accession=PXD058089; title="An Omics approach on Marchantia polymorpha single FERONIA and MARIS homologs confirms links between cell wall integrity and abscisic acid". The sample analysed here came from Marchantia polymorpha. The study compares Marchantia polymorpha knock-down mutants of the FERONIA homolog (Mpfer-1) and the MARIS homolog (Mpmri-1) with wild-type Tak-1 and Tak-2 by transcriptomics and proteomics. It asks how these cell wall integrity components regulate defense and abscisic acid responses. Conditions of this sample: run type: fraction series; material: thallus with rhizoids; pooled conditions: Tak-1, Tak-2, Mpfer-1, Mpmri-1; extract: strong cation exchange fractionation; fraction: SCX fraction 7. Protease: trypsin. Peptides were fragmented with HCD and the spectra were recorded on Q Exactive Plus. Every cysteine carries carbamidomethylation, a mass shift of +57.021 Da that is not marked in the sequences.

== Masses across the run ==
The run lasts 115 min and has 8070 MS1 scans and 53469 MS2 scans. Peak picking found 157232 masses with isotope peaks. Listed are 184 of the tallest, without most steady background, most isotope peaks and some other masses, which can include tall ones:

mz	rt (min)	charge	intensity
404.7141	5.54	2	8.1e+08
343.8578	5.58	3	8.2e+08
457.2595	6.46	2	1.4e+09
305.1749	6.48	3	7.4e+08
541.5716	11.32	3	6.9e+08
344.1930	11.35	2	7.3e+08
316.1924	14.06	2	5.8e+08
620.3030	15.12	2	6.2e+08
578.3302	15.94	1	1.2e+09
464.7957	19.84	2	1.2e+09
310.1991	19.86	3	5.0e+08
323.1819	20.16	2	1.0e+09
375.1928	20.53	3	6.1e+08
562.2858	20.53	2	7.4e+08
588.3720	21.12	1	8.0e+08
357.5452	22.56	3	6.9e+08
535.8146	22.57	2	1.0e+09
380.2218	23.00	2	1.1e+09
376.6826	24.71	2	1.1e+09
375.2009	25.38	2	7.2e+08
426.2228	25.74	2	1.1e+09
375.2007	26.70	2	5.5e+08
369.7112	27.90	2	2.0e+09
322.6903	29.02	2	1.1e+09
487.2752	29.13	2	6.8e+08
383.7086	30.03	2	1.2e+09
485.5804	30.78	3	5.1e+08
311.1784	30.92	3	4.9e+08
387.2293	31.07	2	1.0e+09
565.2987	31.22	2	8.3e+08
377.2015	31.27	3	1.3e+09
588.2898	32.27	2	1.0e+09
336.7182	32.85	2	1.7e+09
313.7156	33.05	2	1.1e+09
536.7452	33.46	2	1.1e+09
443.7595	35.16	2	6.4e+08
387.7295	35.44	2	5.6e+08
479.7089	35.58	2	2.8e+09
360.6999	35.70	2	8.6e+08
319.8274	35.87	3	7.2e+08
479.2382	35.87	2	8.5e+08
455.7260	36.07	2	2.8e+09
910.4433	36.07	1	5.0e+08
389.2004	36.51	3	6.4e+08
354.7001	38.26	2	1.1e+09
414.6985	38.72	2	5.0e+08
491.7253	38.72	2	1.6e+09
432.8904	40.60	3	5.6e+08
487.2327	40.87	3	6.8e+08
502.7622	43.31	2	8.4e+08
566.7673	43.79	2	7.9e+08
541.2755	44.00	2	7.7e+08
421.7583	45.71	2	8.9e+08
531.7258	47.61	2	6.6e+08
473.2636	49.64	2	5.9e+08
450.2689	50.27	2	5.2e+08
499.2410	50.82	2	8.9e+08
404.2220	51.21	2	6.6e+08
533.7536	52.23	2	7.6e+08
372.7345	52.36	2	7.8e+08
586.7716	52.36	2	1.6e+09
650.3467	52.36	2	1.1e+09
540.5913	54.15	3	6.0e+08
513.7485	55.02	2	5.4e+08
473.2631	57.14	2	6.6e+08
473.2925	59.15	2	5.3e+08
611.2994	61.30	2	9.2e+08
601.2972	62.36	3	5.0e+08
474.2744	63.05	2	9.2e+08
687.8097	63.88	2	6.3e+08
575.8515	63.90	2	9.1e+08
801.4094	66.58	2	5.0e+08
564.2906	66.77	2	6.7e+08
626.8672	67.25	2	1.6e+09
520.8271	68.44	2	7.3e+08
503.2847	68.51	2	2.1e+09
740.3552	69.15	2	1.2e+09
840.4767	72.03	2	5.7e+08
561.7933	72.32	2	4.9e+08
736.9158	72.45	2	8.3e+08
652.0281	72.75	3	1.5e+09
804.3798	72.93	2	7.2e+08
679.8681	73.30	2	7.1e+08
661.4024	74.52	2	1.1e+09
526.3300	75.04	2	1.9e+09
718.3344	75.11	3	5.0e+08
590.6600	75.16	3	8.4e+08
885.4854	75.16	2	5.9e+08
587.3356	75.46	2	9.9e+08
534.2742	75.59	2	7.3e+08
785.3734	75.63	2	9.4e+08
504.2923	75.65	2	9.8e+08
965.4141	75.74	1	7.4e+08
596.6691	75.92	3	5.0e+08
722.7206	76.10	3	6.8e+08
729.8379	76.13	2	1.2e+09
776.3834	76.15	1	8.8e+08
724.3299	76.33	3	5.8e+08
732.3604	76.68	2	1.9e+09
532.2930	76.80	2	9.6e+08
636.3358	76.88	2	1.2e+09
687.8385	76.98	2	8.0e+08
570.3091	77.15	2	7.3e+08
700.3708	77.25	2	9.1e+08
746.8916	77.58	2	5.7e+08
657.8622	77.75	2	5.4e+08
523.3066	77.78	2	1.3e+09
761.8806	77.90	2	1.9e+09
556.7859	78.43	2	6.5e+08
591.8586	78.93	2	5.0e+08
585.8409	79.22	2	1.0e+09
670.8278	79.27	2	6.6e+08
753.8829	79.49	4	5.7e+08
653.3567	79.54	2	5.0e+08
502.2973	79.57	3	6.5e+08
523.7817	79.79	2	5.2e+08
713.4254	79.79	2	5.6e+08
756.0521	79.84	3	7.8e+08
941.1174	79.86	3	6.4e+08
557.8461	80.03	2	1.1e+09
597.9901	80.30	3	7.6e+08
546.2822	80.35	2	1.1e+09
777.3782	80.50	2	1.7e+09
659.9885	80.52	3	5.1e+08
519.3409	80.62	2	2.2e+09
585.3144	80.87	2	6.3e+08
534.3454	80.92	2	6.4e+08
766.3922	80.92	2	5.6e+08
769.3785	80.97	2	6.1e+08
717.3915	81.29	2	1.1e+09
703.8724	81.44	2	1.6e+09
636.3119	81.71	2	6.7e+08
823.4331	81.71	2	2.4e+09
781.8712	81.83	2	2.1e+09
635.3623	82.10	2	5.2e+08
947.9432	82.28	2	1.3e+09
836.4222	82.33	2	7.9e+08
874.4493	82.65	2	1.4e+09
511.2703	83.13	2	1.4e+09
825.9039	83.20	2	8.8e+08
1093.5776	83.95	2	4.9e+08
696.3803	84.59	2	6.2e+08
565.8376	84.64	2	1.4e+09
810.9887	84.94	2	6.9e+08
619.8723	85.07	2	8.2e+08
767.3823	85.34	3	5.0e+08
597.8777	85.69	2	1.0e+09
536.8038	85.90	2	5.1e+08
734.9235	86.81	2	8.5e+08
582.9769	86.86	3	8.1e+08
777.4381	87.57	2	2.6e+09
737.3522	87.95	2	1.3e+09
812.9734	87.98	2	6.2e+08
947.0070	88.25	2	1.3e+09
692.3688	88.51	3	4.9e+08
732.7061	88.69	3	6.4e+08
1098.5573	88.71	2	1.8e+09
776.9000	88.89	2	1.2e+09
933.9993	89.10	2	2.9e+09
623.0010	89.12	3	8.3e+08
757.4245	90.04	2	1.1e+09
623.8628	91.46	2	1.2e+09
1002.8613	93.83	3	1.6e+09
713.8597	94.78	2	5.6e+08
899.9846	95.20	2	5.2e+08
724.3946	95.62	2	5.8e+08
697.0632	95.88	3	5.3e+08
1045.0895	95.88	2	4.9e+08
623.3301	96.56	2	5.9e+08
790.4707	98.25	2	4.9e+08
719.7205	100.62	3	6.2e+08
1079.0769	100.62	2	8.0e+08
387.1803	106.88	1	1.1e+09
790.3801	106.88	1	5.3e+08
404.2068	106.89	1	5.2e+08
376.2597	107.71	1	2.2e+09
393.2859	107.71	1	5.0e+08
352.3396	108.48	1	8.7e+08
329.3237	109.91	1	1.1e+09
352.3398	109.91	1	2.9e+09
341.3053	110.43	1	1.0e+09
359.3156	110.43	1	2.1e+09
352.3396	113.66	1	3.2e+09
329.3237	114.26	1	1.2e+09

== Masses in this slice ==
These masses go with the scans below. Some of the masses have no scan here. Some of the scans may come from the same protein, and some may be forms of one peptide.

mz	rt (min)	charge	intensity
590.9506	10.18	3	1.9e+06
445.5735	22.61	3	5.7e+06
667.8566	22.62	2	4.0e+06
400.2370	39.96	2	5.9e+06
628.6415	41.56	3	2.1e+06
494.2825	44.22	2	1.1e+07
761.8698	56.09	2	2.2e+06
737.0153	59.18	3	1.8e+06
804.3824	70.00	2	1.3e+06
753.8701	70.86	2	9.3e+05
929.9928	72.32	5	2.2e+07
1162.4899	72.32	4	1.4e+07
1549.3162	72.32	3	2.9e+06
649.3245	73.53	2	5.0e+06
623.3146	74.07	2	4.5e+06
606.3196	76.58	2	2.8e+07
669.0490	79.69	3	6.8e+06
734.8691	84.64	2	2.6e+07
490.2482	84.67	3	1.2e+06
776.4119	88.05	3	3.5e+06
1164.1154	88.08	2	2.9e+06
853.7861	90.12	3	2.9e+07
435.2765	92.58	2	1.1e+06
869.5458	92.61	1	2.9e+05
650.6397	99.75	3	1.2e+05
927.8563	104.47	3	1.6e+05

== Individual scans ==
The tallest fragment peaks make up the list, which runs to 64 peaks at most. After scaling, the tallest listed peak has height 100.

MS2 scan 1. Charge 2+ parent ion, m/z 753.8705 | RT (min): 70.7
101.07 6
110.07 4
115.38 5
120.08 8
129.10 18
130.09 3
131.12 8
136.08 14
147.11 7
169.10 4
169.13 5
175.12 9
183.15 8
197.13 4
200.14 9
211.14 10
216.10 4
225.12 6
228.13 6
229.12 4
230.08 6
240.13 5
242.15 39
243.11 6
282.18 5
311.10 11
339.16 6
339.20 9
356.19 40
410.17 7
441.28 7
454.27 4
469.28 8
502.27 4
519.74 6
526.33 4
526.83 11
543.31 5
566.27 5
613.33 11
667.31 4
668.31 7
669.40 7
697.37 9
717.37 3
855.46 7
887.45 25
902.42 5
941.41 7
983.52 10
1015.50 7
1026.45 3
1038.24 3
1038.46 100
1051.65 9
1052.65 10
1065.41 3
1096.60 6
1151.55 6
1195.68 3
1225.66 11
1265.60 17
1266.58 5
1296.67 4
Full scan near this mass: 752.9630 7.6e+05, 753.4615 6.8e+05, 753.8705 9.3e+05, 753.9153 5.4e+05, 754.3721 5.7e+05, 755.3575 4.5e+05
Putative IDs:
  LQNLPGSEMGGFTR (90%)
Interpreted peaks: 101.07 is Imm-Q, 120.08 is Imm-F, 175.12 is y1, 183.15 is internal LP-CO, 200.14 is internal NL-CO, 211.14 is internal LP, 225.12 is b2-NH3, 228.13 is internal NL, 242.15 is b2, 243.11 is internal QN, 339.16 is b3-NH3, 356.19 is b3, 441.28 is a4, 469.28 is b4, 519.74 is y10++, 668.31 is y6, 941.41 is y9, 1038.46 is y10, 1151.55 is y11, 1265.60 is y12

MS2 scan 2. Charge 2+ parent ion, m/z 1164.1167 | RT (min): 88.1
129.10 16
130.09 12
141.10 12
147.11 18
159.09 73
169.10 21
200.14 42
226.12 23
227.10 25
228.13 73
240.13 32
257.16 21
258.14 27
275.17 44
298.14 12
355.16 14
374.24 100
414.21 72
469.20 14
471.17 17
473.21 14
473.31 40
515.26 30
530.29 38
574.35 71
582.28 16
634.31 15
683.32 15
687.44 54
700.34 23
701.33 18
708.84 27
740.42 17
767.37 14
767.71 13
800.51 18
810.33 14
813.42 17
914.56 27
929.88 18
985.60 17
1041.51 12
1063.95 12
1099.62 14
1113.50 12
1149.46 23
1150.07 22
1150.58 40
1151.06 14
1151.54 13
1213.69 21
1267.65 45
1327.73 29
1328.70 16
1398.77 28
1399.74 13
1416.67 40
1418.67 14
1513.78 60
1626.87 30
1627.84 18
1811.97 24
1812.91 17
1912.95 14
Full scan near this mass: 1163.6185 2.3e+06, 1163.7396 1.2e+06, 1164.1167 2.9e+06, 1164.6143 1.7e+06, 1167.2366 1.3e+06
Putative IDs:
  NLWTGQLDANNNANILTVVQK selected as M+1 (99%)
Interpreted peaks: 129.10 is y1-H2O, 130.09 is y1-NH3, 147.11 is y1, 159.09 is Imm-W, 200.14 is a2, 228.13 is b2, 257.16 is y2-H2O, 258.14 is y2-NH3, 275.17 is y2, 374.24 is y3, 414.21 is b3, 473.21 is internal WTGQ, 473.31 is y4, 515.26 is b4, 574.35 is y5, 683.32 is b6-NH3, 687.44 is y6, 700.34 is b6, 800.51 is y7, 813.42 is b7, 914.56 is y8, 985.60 is y9, 1213.69 is y11, 1327.73 is y12, 1398.77 is y13, 1513.78 is y14, 1626.87 is y15, 1811.97 is y17

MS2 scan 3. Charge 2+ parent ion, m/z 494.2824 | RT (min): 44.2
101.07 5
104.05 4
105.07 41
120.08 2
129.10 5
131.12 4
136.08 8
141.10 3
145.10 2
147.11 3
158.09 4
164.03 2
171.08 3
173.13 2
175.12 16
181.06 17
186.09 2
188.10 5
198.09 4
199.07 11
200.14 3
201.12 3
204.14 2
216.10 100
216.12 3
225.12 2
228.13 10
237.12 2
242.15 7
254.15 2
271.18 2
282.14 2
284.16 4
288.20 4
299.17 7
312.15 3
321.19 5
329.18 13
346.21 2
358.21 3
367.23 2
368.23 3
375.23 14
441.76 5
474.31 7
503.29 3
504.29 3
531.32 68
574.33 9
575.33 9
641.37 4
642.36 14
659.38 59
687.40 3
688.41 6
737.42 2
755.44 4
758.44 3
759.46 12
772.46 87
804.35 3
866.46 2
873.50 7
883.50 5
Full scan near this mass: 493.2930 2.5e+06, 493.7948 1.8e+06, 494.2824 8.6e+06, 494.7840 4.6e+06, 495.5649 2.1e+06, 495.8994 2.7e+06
Putative IDs:
  SQLQGVSLR (99%)
Interpreted peaks: 101.07 is Imm-Q, 158.09 is y1-NH3, 173.13 is internal SL-CO, 175.12 is y1, 186.09 is internal QG, 188.10 is a2, 198.09 is b2-H2O, 199.07 is b2-NH3, 201.12 is internal SL, 216.10 is b2, 242.15 is internal QL, 271.18 is y2-NH3, 288.20 is y2, 299.17 is internal LQG, 312.15 is b3-NH3, 321.19 is y6-H2O++, 329.18 is b3, 358.21 is y3-NH3, 375.23 is y3, 441.76 is y8-H2O++, 474.31 is y4, 531.32 is y5, 641.37 is y6-H2O, 642.36 is y6-NH3, 659.38 is y6, 755.44 is y7-NH3, 772.46 is y7, 883.50 is y8-NH3

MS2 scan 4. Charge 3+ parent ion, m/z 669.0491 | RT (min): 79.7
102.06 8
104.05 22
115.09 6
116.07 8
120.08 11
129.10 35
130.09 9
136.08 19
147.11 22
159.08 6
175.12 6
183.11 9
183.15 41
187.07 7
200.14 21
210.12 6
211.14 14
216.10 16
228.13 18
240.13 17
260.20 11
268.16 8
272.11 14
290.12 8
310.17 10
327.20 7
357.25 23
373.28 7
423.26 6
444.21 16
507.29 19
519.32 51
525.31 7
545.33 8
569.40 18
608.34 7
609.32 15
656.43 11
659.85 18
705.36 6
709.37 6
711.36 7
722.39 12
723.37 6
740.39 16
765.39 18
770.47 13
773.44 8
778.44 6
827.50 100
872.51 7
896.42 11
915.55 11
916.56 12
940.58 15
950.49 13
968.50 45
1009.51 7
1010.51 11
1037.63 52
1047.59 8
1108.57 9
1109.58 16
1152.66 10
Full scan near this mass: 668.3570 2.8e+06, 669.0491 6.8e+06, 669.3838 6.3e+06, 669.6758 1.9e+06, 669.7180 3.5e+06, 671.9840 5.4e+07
Putative IDs:
  EKGPITNIDPIGNSPVIIK (99%)
Interpreted peaks: 102.06 is a1, 129.10 is y1-H2O, 130.09 is y1-NH3, 147.11 is y1, 183.15 is internal PI-CO, 200.14 is internal NI-CO, 211.14 is internal PI, 216.10 is internal TN, 228.13 is internal NI, 240.13 is b2-H2O, 260.20 is y2, 268.16 is internal GPI, 373.28 is y3, 444.21 is internal TNID, 507.29 is b5-H2O, 519.32 is y10++, 525.31 is b5, 569.40 is y5, 608.34 is b6-H2O, 609.32 is b6-NH3, 656.43 is y6, 723.37 is b7-NH3, 740.39 is b7, 770.47 is y7, 827.50 is y8, 940.58 is y9, 950.49 is b9-H2O, 968.50 is b9, 1037.63 is y10, 1152.66 is y11

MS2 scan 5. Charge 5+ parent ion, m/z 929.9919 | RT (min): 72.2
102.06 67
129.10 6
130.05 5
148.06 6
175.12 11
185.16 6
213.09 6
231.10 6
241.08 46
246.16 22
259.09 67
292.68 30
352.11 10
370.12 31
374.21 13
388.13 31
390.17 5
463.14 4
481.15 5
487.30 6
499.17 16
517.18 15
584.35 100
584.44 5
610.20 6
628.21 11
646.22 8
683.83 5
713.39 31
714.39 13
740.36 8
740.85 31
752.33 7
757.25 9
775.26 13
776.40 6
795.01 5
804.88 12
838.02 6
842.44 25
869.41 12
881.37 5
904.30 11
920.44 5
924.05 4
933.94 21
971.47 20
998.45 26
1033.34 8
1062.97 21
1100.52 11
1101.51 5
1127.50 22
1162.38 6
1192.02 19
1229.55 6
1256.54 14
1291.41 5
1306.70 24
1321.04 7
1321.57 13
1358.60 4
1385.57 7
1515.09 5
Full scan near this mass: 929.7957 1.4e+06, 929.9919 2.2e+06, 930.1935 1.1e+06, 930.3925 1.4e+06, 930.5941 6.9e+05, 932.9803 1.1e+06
Putative IDs:
  VLKEEDKHEEELEEEEEEEEEEEEEEEEEEEEPLQAR selected as M+2 (99%)
Interpreted peaks: 102.06 is Imm-E, 175.12 is y1, 185.16 is a2, 231.10 is internal EE-CO, 241.08 is internal EE-H2O, 246.16 is y2, 259.09 is internal EE, 292.68 is y5++, 370.12 is internal EEE-H2O, 374.21 is y3, 388.13 is internal EEE, 487.30 is y4, 517.18 is internal EEEE, 584.35 is y5, 683.83 is b11++, 713.39 is y6, 740.36 is b12++, 795.01 is b19+++, 804.88 is b13++, 838.02 is b20+++, 842.44 is y7, 869.41 is b14++, 924.05 is b22+++, 933.94 is b15++, 971.47 is y8, 998.45 is b16++, 1062.97 is b17++, 1100.52 is y9, 1127.50 is b18++, 1192.02 is b19++, 1229.55 is y10, 1256.54 is b20++, 1321.04 is b21++, 1358.60 is y11, 1385.57 is b22++

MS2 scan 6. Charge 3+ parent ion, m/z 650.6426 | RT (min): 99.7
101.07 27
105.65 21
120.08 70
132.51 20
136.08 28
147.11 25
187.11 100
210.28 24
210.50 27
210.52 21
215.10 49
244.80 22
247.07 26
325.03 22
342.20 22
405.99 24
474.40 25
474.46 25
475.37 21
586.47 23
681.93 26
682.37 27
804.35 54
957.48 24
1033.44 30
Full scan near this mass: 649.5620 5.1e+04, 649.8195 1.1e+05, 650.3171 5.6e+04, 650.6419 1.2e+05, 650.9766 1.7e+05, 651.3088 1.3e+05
Putative IDs: no reliable match

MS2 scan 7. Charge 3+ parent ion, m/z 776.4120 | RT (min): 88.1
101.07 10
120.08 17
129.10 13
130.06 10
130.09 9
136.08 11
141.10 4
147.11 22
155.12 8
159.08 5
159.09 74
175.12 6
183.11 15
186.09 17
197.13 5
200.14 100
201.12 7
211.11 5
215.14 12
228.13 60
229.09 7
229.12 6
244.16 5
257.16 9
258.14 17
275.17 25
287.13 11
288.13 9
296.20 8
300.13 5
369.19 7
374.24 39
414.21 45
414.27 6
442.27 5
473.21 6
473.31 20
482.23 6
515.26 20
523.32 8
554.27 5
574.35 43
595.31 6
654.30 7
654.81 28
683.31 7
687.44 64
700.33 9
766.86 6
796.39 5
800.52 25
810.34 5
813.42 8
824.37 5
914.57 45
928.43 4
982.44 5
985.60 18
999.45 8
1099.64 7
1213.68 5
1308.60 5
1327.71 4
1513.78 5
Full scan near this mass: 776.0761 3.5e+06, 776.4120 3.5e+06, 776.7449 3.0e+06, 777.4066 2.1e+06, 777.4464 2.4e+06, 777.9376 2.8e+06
Putative IDs:
  NLWTGQLDANNNANILTVVQK selected as M+1 (99%)
Interpreted peaks: 101.07 is Imm-Q, 129.10 is y1-H2O, 130.09 is y1-NH3, 147.11 is y1, 159.08 is internal TG, 159.09 is Imm-W, 183.11 is internal TV-H2O, 186.09 is internal GQ, 197.13 is internal LT-H2O, 200.14 is a2, 201.12 is internal TV, 211.11 is b2-NH3, 215.14 is internal LT, 228.13 is b2, 229.09 is internal NN, 229.12 is internal LD, 257.16 is y2-H2O, 258.14 is y2-NH3, 275.17 is y2, 287.13 is internal TGQ, 288.13 is internal WT, 300.13 is internal ANN, 374.24 is y3, 414.21 is b3, 473.21 is internal WTGQ, 473.31 is y4, 515.26 is b4, 554.27 is b5-H2O, 574.35 is y5, 683.31 is b6-NH3, 687.44 is y6, 700.33 is b6, 796.39 is b7-NH3, 800.52 is y7, 813.42 is b7, 914.57 is y8, 985.60 is y9, 1099.64 is y10, 1213.68 is y11, 1327.71 is y12, 1513.78 is y14

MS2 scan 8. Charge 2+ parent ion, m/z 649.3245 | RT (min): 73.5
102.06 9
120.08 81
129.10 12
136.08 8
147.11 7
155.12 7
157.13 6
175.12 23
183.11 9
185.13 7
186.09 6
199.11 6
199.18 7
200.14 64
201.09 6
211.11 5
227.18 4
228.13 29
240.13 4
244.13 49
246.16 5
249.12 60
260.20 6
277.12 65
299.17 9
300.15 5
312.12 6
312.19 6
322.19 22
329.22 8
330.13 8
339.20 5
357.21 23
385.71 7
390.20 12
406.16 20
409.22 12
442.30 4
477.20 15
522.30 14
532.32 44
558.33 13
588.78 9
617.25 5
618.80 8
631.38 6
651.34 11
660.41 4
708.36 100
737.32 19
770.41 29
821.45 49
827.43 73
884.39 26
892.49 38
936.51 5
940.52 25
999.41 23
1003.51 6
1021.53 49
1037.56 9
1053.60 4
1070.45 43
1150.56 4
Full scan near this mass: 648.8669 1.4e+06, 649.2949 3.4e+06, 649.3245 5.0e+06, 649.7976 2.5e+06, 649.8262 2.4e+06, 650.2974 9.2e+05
Putative IDs:
  FEEALGEIYAR (99%)
Interpreted peaks: 102.06 is Imm-E, 120.08 is Imm-F, 136.08 is Imm-Y, 157.13 is internal AL-CO, 175.12 is y1, 185.13 is internal AL, 201.09 is internal EA, 246.16 is y2, 249.12 is a2, 277.12 is b2, 300.15 is internal LGE, 312.12 is internal EEA-H2O, 330.13 is internal EEA, 406.16 is b3, 409.22 is y3, 477.20 is b4, 522.30 is y4, 651.34 is y5, 708.36 is y6, 821.45 is y7, 892.49 is y8, 1021.53 is y9, 1150.56 is y10
Probable co-eluting peptide: NLADFGENDFR [z=2] - 228.13 is b2, 299.17 is b3, 322.19 is y2, 737.32 is y6, 884.39 is y7, 999.41 is y8, 1070.45 is y9

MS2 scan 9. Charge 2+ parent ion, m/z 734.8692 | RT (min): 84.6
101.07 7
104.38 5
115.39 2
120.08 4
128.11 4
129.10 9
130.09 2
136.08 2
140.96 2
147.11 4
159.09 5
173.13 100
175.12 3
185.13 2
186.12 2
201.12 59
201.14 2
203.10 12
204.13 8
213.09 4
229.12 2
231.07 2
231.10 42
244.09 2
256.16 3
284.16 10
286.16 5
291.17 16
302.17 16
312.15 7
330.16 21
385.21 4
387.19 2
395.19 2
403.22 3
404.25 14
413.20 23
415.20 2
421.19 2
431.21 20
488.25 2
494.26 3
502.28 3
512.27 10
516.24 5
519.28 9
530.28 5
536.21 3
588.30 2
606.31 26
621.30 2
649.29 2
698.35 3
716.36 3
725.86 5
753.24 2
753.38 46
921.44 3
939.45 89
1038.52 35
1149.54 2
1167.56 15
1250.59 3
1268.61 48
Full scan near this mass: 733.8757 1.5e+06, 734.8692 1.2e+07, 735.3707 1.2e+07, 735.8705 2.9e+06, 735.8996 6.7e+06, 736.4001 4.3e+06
Putative IDs:
  TVTEVWFSDLSGK (99%)
Interpreted peaks: 120.08 is Imm-F, 129.10 is y1-H2O, 130.09 is y1-NH3, 147.11 is y1, 159.09 is Imm-W, 173.13 is a2, 186.12 is y2-H2O, 201.12 is b2, 203.10 is internal TE-CO, 204.13 is y2, 213.09 is internal TE-H2O, 229.12 is internal EV, 231.10 is internal TE, 284.16 is b3-H2O, 286.16 is internal VW, 291.17 is y3, 302.17 is b3, 312.15 is internal VTE-H2O, 330.16 is internal VTE, 403.22 is a4, 404.25 is y4, 413.20 is b4-H2O, 415.20 is internal EVW, 421.19 is internal WFS, 431.21 is b4, 502.28 is a5, 512.27 is b5-H2O, 516.24 is internal TEVW, 519.28 is y5, 530.28 is b5, 536.21 is internal WFSD, 588.30 is y6-H2O, 606.31 is y6, 698.35 is b6-H2O, 716.36 is b6, 725.86 is parent-H2O++, 753.38 is y7, 921.44 is y8-H2O, 939.45 is y8, 1038.52 is y9, 1149.54 is y10-H2O, 1167.56 is y10, 1250.59 is y11-H2O, 1268.61 is y11

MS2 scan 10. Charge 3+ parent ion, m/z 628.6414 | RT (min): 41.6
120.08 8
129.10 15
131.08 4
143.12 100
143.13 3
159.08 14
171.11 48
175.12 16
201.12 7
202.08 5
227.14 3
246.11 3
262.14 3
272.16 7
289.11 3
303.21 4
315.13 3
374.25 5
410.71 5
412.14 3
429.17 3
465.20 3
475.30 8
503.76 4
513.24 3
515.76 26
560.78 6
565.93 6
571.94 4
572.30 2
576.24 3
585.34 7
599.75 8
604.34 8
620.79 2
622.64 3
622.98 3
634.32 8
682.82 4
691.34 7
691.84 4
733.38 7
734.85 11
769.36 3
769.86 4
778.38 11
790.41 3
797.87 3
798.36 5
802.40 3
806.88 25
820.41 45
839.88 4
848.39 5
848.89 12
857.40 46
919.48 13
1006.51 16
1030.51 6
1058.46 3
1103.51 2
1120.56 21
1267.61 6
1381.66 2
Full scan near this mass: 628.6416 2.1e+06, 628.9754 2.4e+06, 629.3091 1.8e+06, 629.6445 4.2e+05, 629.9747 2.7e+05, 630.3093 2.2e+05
Putative IDs:
  AVTGSSNFNSVSEETAKR (99%)
Interpreted peaks: 120.08 is Imm-F, 131.08 is internal TG-CO, 143.12 is a2, 159.08 is internal TG, 171.11 is b2, 175.12 is y1, 201.12 is internal VT, 202.08 is internal SN, 246.11 is internal TGS, 272.16 is b3, 289.11 is internal SSN, 303.21 is y2, 374.25 is y3, 410.71 is y7++, 475.30 is y4, 503.76 is y9++, 560.78 is y10++, 571.94 is y16+++, 604.34 is y5, 622.64 is parent-H2O+++, 634.32 is y11++, 691.34 is y12++, 733.38 is y6, 734.85 is y13++, 769.36 is y14-H2O++, 769.86 is y14-NH3++, 797.87 is y15-H2O++, 798.36 is y15-NH3++, 802.40 is y7-H2O, 806.88 is y15++, 820.41 is y7, 848.89 is y16-NH3++, 857.40 is y16++, 919.48 is y8, 1006.51 is y9, 1120.56 is y10, 1267.61 is y11, 1381.66 is y12

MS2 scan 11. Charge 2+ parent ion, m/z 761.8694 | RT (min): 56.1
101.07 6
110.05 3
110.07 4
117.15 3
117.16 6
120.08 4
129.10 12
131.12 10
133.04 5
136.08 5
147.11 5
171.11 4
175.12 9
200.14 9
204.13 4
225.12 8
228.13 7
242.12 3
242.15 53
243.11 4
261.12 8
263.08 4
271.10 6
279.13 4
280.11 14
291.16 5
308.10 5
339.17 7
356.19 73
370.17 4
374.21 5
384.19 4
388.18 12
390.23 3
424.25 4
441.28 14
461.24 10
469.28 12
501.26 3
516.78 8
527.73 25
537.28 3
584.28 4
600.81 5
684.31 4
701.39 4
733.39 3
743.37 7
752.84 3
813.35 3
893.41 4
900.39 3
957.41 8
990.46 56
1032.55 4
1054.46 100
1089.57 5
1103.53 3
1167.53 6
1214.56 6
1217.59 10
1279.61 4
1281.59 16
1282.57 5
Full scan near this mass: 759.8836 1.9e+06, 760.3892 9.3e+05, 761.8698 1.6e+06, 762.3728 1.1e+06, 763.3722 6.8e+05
Against scan 1, this peptide measures about 16.00 Da heavier. The peaks in common include that scan's b2, b3, b4 and y1. Shifted by that mass, divided by the ion's charge: that scan's y6 to 684.31, y9 to 957.41, y10 to 1054.46, y10++ to 527.73, y11 to 1167.53.
Putative IDs:
  LQNLPGSEM(ox)GGFTR (99%)
Interpreted peaks: 101.07 is Imm-Q, 120.08 is Imm-F, 175.12 is y1, 200.14 is internal NL-CO, 225.12 is b2-NH3, 228.13 is internal NL, 242.15 is b2, 243.11 is internal QN, 339.17 is b3-NH3, 356.19 is b3, 441.28 is a4, 469.28 is b4, 527.73 is y10++, 537.28 is y5, 584.28 is y11++, 684.31 is y6, 813.35 is y7, 893.41 is y9-CH4SO, 900.39 is y8, 957.41 is y9, 990.46 is y10-CH4SO, 1054.46 is y10, 1167.53 is y11, 1217.59 is y12-CH4SO, 1281.59 is y12

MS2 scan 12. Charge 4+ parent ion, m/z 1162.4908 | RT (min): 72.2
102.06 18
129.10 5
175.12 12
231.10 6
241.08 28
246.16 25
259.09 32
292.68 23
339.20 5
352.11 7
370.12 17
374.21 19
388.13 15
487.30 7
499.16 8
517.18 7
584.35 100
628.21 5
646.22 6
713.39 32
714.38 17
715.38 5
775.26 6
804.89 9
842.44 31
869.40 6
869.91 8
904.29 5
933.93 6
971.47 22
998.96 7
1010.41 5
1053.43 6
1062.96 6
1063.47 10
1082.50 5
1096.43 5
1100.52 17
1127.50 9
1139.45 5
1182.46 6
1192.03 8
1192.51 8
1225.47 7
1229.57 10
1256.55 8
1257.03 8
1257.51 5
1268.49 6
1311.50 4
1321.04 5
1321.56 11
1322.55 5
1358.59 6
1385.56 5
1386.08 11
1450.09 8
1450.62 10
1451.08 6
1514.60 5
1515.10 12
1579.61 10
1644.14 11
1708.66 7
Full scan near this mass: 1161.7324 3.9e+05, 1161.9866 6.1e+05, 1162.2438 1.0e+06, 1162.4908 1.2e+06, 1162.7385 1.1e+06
Putative IDs:
  VLKEEDKHEEELEEEEEEEEEEEEEEEEEEEEPLQAR selected as M+3 (99%)
Interpreted peaks: 102.06 is Imm-E, 175.12 is y1, 231.10 is internal EE-CO, 241.08 is internal EE-H2O, 246.16 is y2, 259.09 is internal EE, 292.68 is y5++, 339.20 is internal PLQ, 370.12 is internal EEE-H2O, 374.21 is y3, 388.13 is internal EEE, 487.30 is y4, 517.18 is internal EEEE, 584.35 is y5, 713.39 is y6, 804.89 is b13++, 842.44 is y7, 869.40 is b14++, 869.91 is b14++ M+1, 933.93 is b15++, 971.47 is y8, 1062.96 is b17++, 1082.50 is y9-H2O, 1100.52 is y9, 1127.50 is b18++, 1192.03 is b19++, 1229.57 is y10, 1256.55 is b20++, 1321.04 is b21++, 1358.59 is y11, 1385.56 is b22++, 1450.09 is b23++, 1514.60 is b24++, 1515.10 is b24++ M+1

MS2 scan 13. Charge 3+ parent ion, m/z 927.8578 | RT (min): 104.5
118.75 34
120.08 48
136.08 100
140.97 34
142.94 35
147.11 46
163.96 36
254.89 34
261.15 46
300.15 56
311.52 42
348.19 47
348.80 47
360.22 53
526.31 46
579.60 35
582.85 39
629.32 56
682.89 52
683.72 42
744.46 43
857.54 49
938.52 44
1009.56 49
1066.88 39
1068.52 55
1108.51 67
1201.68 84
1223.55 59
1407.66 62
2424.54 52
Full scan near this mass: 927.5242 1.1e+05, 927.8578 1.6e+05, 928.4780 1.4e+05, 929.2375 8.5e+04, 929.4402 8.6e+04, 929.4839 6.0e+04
Putative IDs: unknown

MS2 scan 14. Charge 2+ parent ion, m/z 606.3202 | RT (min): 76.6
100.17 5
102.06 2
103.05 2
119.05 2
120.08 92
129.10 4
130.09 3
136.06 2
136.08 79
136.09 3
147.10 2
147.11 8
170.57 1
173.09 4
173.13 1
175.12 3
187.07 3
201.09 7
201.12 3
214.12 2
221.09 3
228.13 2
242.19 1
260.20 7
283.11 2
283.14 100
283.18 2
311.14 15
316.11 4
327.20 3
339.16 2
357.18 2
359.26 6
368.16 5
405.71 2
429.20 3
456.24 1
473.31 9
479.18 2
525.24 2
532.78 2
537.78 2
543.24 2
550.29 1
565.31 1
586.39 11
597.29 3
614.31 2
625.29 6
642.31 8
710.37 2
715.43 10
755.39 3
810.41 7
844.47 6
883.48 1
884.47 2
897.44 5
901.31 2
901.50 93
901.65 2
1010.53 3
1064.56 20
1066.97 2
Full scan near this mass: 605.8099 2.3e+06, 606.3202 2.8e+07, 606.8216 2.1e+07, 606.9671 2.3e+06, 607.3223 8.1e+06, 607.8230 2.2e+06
Putative IDs:
  FYGEELNVLK (99%)
Interpreted peaks: 102.06 is Imm-E, 120.08 is Imm-F, 129.10 is y1-H2O, 130.09 is y1-NH3, 136.08 is Imm-Y, 147.11 is y1, 187.07 is internal GE, 214.12 is internal NV, 221.09 is internal YG, 228.13 is internal LN, 242.19 is y2-H2O, 260.20 is y2, 283.14 is a2, 311.14 is b2, 316.11 is internal GEE, 327.20 is internal LNV, 339.16 is internal ELN-H2O, 357.18 is internal ELN, 359.26 is y3, 368.16 is b3, 429.20 is internal GEEL, 473.31 is y4, 532.78 is y9++, 586.39 is y5, 715.43 is y6, 844.47 is y7, 883.48 is y8-H2O, 884.47 is y8-NH3, 901.50 is y8, 1064.56 is y9

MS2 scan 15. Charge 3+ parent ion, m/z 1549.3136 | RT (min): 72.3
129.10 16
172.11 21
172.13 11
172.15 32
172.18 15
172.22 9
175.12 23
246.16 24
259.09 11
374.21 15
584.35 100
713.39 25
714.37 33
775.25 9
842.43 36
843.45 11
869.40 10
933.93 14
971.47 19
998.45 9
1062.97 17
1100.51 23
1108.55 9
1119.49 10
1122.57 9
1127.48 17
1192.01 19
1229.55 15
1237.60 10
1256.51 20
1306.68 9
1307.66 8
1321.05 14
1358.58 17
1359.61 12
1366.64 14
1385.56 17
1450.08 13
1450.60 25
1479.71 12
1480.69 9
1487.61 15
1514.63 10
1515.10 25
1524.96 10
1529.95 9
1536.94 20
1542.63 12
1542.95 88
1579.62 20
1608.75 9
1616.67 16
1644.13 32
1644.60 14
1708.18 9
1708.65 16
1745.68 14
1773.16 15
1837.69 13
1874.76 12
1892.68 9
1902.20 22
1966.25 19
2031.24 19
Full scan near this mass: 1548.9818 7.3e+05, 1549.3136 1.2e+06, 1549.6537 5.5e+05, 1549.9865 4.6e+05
Putative IDs:
  VLKEEDKHEEELEEEEEEEEEEEEEEEEEEEEPLQAR selected as M+2 (99%)
Interpreted peaks: 175.12 is y1, 246.16 is y2, 259.09 is internal EE, 374.21 is y3, 584.35 is y5, 713.39 is y6, 714.37 is b6, 842.43 is y7, 869.40 is b14++, 933.93 is b15++, 971.47 is y8, 998.45 is b16++, 1062.97 is b17++, 1100.51 is y9, 1108.55 is b9, 1127.48 is b18++, 1192.01 is b19++, 1229.55 is y10, 1237.60 is b10, 1256.51 is b20++, 1321.05 is b21++, 1358.58 is y11, 1366.64 is b11, 1385.56 is b22++, 1450.08 is b23++, 1479.71 is b12, 1487.61 is y12, 1514.63 is b24++, 1542.63 is parent-H2O+++, 1542.95 is parent-NH3+++, 1608.75 is b13, 1616.67 is y13, 1708.18 is b27++, 1874.76 is y15, 1966.25 is b31++

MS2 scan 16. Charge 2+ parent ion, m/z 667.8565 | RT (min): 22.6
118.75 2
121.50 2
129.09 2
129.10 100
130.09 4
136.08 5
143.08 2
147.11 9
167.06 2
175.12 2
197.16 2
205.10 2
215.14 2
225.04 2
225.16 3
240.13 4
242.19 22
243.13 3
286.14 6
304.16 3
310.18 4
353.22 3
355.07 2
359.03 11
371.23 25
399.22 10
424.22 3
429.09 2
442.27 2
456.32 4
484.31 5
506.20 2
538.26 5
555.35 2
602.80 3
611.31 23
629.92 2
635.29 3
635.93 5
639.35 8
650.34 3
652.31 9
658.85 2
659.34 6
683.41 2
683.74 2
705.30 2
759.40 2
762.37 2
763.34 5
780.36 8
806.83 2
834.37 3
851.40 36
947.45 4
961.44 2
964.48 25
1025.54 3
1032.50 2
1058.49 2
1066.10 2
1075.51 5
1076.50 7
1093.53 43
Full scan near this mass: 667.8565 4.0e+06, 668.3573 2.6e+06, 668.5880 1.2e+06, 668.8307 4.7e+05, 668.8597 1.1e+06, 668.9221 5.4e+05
Putative IDs:
  LKEIAQNNNYK (99%)
Interpreted peaks: 129.10 is y1-H2O, 130.09 is y1-NH3, 136.08 is Imm-Y, 147.11 is y1, 215.14 is internal EI-CO, 225.16 is b2-NH3, 242.19 is b2, 243.13 is internal EI, 310.18 is y2, 353.22 is b3-H2O, 371.23 is b3, 399.22 is b7++, 424.22 is y3, 442.27 is internal KEIA, 456.32 is a4, 484.31 is b4, 506.20 is internal NNNY, 538.26 is y4, 555.35 is b5, 602.80 is y10-NH3++, 611.31 is y10++, 635.29 is y5-NH3, 652.31 is y5, 658.85 is parent-H2O++, 659.34 is parent-NH3++, 683.41 is b6, 763.34 is y6-NH3, 780.36 is y6, 834.37 is y7-NH3, 851.40 is y7, 947.45 is y8-NH3, 964.48 is y8, 1025.54 is b9, 1075.51 is y9-H2O, 1076.50 is y9-NH3, 1093.53 is y9

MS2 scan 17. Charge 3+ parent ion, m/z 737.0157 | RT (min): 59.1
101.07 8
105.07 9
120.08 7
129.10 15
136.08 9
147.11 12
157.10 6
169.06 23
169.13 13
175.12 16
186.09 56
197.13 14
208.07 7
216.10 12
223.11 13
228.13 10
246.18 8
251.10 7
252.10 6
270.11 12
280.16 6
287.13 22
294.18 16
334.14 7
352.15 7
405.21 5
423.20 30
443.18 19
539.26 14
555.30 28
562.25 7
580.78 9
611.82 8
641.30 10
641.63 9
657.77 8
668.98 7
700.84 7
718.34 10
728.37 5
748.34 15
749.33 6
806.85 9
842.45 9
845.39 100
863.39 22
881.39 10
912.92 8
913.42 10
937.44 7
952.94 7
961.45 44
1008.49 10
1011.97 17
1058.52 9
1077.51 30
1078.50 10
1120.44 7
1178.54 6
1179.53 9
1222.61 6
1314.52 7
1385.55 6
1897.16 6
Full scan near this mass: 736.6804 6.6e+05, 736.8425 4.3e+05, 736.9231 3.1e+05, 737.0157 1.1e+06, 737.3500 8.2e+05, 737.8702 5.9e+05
Putative IDs:
  GQTPVLNLAGHCDPPSGTCAR selected as M+1 (99%)
Interpreted peaks: 101.07 is Imm-Q, 169.06 is b2-NH3, 169.13 is internal PV-CO, 175.12 is y1, 186.09 is b2, 197.13 is internal PV, 228.13 is internal LN, 270.11 is b3-NH3, 287.13 is b3, 423.20 is y8++, 641.30 is y18+++, 657.77 is y12++, 748.34 is y7, 806.85 is y15++, 845.39 is y8, 863.39 is y16++, 912.92 is y17++, 913.42 is y17++ M+1, 952.94 is y18-NH3++, 961.45 is y18++, 1011.97 is y19++, 1120.44 is y10, 1314.52 is y12, 1385.55 is y13

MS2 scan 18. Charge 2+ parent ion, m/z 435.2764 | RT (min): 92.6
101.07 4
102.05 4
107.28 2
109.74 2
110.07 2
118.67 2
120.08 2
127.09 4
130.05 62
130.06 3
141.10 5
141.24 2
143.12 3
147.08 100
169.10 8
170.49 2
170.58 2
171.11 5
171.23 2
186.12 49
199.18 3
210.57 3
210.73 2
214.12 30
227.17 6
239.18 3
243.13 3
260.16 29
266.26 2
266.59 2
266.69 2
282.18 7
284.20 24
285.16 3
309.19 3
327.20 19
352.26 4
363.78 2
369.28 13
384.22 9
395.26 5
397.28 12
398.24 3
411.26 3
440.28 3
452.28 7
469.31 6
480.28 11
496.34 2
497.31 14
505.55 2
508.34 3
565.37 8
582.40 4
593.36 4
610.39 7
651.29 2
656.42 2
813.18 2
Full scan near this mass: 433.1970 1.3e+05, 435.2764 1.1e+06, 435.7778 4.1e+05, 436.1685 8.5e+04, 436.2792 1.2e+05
Putative IDs:
  NVLLGLLQ (99%)
Interpreted peaks: 101.07 is Imm-Q, 130.05 is y1-NH3, 143.12 is internal LG-CO, 147.08 is y1, 171.11 is internal LG, 186.12 is a2, 199.18 is internal LL-CO, 214.12 is b2, 227.17 is internal LL, 243.13 is y2-NH3, 260.16 is y2, 284.20 is internal LLG, 309.19 is b3-H2O, 327.20 is b3, 397.28 is internal LLGL, 440.28 is b4, 469.31 is a5, 480.28 is b5-NH3, 497.31 is b5, 582.40 is a6, 593.36 is b6-NH3, 610.39 is b6

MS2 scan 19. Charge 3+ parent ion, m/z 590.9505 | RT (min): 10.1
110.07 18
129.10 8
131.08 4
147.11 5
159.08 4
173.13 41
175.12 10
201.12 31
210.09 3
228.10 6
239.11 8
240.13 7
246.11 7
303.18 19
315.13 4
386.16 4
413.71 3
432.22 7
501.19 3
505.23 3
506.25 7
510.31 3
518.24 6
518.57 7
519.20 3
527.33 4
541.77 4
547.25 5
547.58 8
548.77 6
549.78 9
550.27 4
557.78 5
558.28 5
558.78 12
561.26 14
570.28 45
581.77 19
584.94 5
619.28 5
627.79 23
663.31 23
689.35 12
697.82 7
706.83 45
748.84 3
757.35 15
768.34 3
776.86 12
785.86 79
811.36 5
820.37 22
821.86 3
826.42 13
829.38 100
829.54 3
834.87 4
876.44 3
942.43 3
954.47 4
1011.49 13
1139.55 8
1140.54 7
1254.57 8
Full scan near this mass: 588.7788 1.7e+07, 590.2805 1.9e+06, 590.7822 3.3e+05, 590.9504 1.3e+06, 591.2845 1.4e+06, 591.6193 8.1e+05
Putative IDs:
  ISGTSADGAGQHKEEQR (99%)
Interpreted peaks: 110.07 is Imm-H, 131.08 is internal GT-CO, 159.08 is internal GT, 173.13 is a2, 175.12 is y1, 201.12 is b2, 228.10 is internal SGT-H2O, 240.13 is b3-H2O, 246.11 is internal SGT, 303.18 is y2, 315.13 is internal ADGA, 413.71 is y6++, 432.22 is y3, 505.23 is y14+++, 506.25 is y8++, 541.77 is y9++, 561.26 is y4, 570.28 is y10++, 584.94 is parent-H2O+++, 619.28 is y11-NH3++, 627.79 is y11++, 663.31 is y12++, 689.35 is y5, 697.82 is y13-H2O++, 706.83 is y13++, 748.84 is y14-NH3++, 757.35 is y14++, 776.86 is y15-H2O++, 785.86 is y15++, 820.37 is y16-H2O++, 826.42 is y6, 829.38 is y16++, 954.47 is y7, 1011.49 is y8, 1139.55 is y10, 1254.57 is y11

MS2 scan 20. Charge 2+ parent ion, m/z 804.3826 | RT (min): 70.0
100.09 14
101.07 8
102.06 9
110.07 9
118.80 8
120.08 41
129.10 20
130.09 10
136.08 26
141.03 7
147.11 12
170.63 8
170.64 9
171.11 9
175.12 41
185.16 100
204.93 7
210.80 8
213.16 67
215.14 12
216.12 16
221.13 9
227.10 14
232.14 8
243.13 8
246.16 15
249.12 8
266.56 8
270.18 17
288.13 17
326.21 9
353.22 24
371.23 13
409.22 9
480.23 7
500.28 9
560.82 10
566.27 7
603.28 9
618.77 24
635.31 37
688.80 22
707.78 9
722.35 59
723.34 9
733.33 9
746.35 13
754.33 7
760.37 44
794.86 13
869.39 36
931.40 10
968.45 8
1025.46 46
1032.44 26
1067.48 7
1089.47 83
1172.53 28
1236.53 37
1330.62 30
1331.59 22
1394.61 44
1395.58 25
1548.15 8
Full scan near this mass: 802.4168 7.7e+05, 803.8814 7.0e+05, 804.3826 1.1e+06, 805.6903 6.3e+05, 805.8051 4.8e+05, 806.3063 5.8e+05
Putative IDs:
  LVGTFGYM(ox)SPEYAR selected as M+1 (99%)
Interpreted peaks: 102.06 is Imm-E, 120.08 is Imm-F, 136.08 is Imm-Y, 175.12 is y1, 185.16 is a2, 213.16 is b2, 221.13 is internal TF-CO, 227.10 is internal PE, 246.16 is y2, 249.12 is internal TF, 270.18 is b3, 353.22 is b4-H2O, 371.23 is b4, 409.22 is y3, 500.28 is b5-H2O, 618.77 is y10++, 635.31 is y5, 688.80 is y12-H2O++, 722.35 is y6, 794.86 is parent-H2O++, 869.39 is y7, 968.45 is y8-CH4SO, 1025.46 is y9-CH4SO, 1032.44 is y8, 1089.47 is y9, 1172.53 is y10-CH4SO, 1236.53 is y10, 1394.61 is y12

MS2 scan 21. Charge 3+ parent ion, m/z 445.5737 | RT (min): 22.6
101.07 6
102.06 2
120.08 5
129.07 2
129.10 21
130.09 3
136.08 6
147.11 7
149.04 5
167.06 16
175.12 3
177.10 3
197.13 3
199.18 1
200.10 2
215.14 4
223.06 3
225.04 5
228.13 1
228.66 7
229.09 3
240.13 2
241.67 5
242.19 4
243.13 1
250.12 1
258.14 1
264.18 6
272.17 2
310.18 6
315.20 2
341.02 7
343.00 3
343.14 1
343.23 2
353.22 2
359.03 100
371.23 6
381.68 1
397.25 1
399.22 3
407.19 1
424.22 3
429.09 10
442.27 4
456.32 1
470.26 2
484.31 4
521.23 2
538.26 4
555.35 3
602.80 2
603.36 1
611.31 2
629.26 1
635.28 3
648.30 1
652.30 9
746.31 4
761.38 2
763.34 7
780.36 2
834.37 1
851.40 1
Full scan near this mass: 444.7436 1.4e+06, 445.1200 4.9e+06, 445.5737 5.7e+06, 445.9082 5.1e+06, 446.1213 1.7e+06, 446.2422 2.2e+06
Same neutral mass as scan 16, in a different charge state and at about the same time. The peaks in common include scan 16's y1, y2, y3, y4, y5, y6, y7 and y10++.
Putative IDs:
  LKEIAQNNNYK (99%)
Interpreted peaks: 101.07 is Imm-Q, 102.06 is Imm-E, 129.10 is y1-H2O, 130.09 is y1-NH3, 136.08 is Imm-Y, 147.11 is y1, 242.19 is b2, 310.18 is y2, 343.14 is internal NNN, 343.23 is a3, 353.22 is b3-H2O, 371.23 is b3, 407.19 is y3-NH3, 424.22 is y3, 442.27 is internal KEIA, 456.32 is a4, 484.31 is b4, 521.23 is y4-NH3, 538.26 is y4, 555.35 is b5, 602.80 is y10-NH3++, 611.31 is y10++, 635.28 is y5-NH3, 652.30 is y5, 763.34 is y6-NH3, 780.36 is y6, 834.37 is y7-NH3, 851.40 is y7

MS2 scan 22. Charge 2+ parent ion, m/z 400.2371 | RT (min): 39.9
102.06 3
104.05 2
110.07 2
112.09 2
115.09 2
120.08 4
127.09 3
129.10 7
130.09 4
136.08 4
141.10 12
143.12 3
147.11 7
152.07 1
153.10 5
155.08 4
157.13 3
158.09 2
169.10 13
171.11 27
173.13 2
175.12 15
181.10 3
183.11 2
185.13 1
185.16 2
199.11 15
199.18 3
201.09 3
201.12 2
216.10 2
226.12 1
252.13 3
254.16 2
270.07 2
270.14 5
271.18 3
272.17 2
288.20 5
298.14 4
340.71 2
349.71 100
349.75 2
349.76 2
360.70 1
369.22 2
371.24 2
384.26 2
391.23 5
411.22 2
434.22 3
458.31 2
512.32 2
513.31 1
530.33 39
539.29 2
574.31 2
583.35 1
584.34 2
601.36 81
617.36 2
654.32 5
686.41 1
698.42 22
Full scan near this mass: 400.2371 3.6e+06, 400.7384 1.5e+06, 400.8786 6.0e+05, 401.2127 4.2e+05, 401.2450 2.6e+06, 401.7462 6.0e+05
Putative IDs:
  TPAELLR (99%)
Interpreted peaks: 102.06 is Imm-E, 112.09 is Imm-R-NH3, 141.10 is internal PA-CO, 158.09 is y1-NH3, 169.10 is internal PA, 171.11 is a2, 175.12 is y1, 181.10 is b2-H2O, 199.11 is b2, 201.09 is internal AE, 252.13 is b3-H2O, 270.14 is b3, 271.18 is y2-NH3, 288.20 is y2, 298.14 is internal PAE, 340.71 is y6-H2O++, 349.71 is y6++, 384.26 is y3-NH3, 391.23 is parent-H2O++, 411.22 is internal PAEL, 512.32 is y4-H2O, 530.33 is y4, 583.35 is y5-H2O, 584.34 is y5-NH3, 601.36 is y5, 698.42 is y6

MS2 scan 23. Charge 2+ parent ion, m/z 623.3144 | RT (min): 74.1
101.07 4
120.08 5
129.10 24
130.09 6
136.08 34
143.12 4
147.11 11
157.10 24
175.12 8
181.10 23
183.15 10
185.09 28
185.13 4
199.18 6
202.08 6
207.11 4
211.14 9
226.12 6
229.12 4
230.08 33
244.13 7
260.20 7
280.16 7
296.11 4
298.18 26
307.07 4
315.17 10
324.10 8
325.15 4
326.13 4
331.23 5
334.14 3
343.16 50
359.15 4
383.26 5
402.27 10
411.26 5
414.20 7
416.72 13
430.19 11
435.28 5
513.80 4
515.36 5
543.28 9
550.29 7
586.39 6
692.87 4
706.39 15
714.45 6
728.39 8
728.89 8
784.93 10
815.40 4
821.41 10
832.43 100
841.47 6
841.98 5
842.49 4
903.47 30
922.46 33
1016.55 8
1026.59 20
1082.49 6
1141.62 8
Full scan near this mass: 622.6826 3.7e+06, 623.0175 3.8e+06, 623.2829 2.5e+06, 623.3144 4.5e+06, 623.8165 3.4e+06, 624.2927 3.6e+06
Putative IDs:
  NDLAPLSWSSR (90%)
Interpreted peaks: 175.12 is y1, 202.08 is a2, 230.08 is b2, 315.17 is a3, 325.15 is b3-H2O, 326.13 is b3-NH3, 343.16 is b3, 414.20 is b4, 416.72 is y7++, 815.40 is y7-NH3, 832.43 is y7, 903.47 is y8, 1016.55 is y9
Probable co-eluting peptide: SPLLADKDPSQQAIAALK [z=3] - 147.11 is y1, 185.09 is b2, 260.20 is y2, 298.18 is b3, 331.23 is y3, 402.27 is y4, 411.26 is b4, 515.36 is y5, 586.39 is y6, 714.45 is y7, 1026.59 is y10, 1141.62 is y11

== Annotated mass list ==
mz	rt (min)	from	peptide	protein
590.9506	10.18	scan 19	ISGTSADGAGQHKEEQR	Uncharacterized protein (A0A176VGD1)
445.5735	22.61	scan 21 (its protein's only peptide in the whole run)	LKEIAQNNNYK	chitinase (A0A176W2Z9) (rests on one peptide)
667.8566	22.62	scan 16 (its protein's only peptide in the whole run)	LKEIAQNNNYK	chitinase (A0A176W2Z9) (rests on one peptide)
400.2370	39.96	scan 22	TPAELLR	Uncharacterized protein (A0A176WKI6)
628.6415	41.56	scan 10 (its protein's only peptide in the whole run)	AVTGSSNFNSVSEETAKR	N-acetyl-D-glucosamine kinase (A0A176VVG4) (rests on one peptide)
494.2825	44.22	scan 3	SQLQGVSLR	Uncharacterized protein (A0A176WKI6)
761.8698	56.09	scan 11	LQNLPGSEM(ox)GGFTR	Hydroxyproline O-arabinosyltransferase-like domain-containing protein (A0A176W9L2)
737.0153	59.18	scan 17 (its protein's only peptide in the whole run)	GQTPVLNLAGHCDPPSGTCAR selected as M+1	chitinase (A0A176W2Z9) (rests on one peptide)
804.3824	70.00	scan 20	LVGTFGYM(ox)SPEYAR selected as M+1	Uncharacterized protein (A0A176VGD1)
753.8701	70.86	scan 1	LQNLPGSEMGGFTR	Hydroxyproline O-arabinosyltransferase-like domain-containing protein (A0A176W9L2)
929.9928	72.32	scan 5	VLKEEDKHEEELEEEEEEEEEEEEEEEEEEEEPLQAR selected as M+2	ARID domain-containing protein (A0A176WG42)
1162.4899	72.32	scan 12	VLKEEDKHEEELEEEEEEEEEEEEEEEEEEEEPLQAR selected as M+3	ARID domain-containing protein (A0A176WG42)
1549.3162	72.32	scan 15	VLKEEDKHEEELEEEEEEEEEEEEEEEEEEEEPLQAR selected as M+2	ARID domain-containing protein (A0A176WG42)
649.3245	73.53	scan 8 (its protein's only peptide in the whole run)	FEEALGEIYAR	Uncharacterized protein (A0A176VKA9) (rests on one peptide)
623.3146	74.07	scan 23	NDLAPLSWSSR	Uncharacterized protein (A0A176VGD1)
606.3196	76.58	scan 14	FYGEELNVLK	ARID domain-containing protein (A0A176WG42)
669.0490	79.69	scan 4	EKGPITNIDPIGNSPVIIK	Hydroxyproline O-arabinosyltransferase-like domain-containing protein (A0A176W9L2)
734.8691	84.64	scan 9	TVTEVWFSDLSGK	Uncharacterized protein (A0A176WI59)
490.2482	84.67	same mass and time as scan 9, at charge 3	TVTEVWFSDLSGK	Uncharacterized protein (A0A176WI59)
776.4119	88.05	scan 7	NLWTGQLDANNNANILTVVQK selected as M+1	Uncharacterized protein (A0A176WI59)
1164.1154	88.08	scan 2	NLWTGQLDANNNANILTVVQK selected as M+1	Uncharacterized protein (A0A176WI59)
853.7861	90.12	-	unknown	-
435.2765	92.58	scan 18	NVLLGLLQ	Uncharacterized protein (A0A176WI59)
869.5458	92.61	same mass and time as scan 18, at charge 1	NVLLGLLQ	Uncharacterized protein (A0A176WI59)
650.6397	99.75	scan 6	unknown	-
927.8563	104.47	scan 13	unknown	-

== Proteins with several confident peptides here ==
- Scans 1, 4 and 11: 2 peptides of Hydroxyproline O-arabinosyltransferase-like domain-containing protein (AXG93_4831s1340, A0A176W9L2). These scans cover residues 95-108 and 220-238 of its 378 residues.
- Scans 2, 7, 9 and 18: 3 peptides of Uncharacterized protein (AXG93_1865s1190, A0A176WI59). These scans cover residues 200-220 and 223-243 of its 243 residues.
- Scans 3 and 22: 2 peptides of Uncharacterized protein (AXG93_2139s1120, A0A176WKI6). These scans cover residues 10-16 and 81-89 of its 224 residues.
- Scans 5, 12, 14 and 15: 2 peptides of ARID domain-containing protein (AXG93_1962s1690, A0A176WG42). These scans cover residues 112-148 and 225-234 of its 849 residues.
- Scans 16, 17 and 21: 2 peptides of chitinase (AXG93_269s1010, A0A176W2Z9). These scans cover residues 233-253 and 335-345 of its 473 residues.
- Scans 19, 20 and 23: 3 peptides of Uncharacterized protein (AXG93_1520s1430, A0A176VGD1). These scans cover residues 438-448, 514-527 and 557-573 of its 665 residues.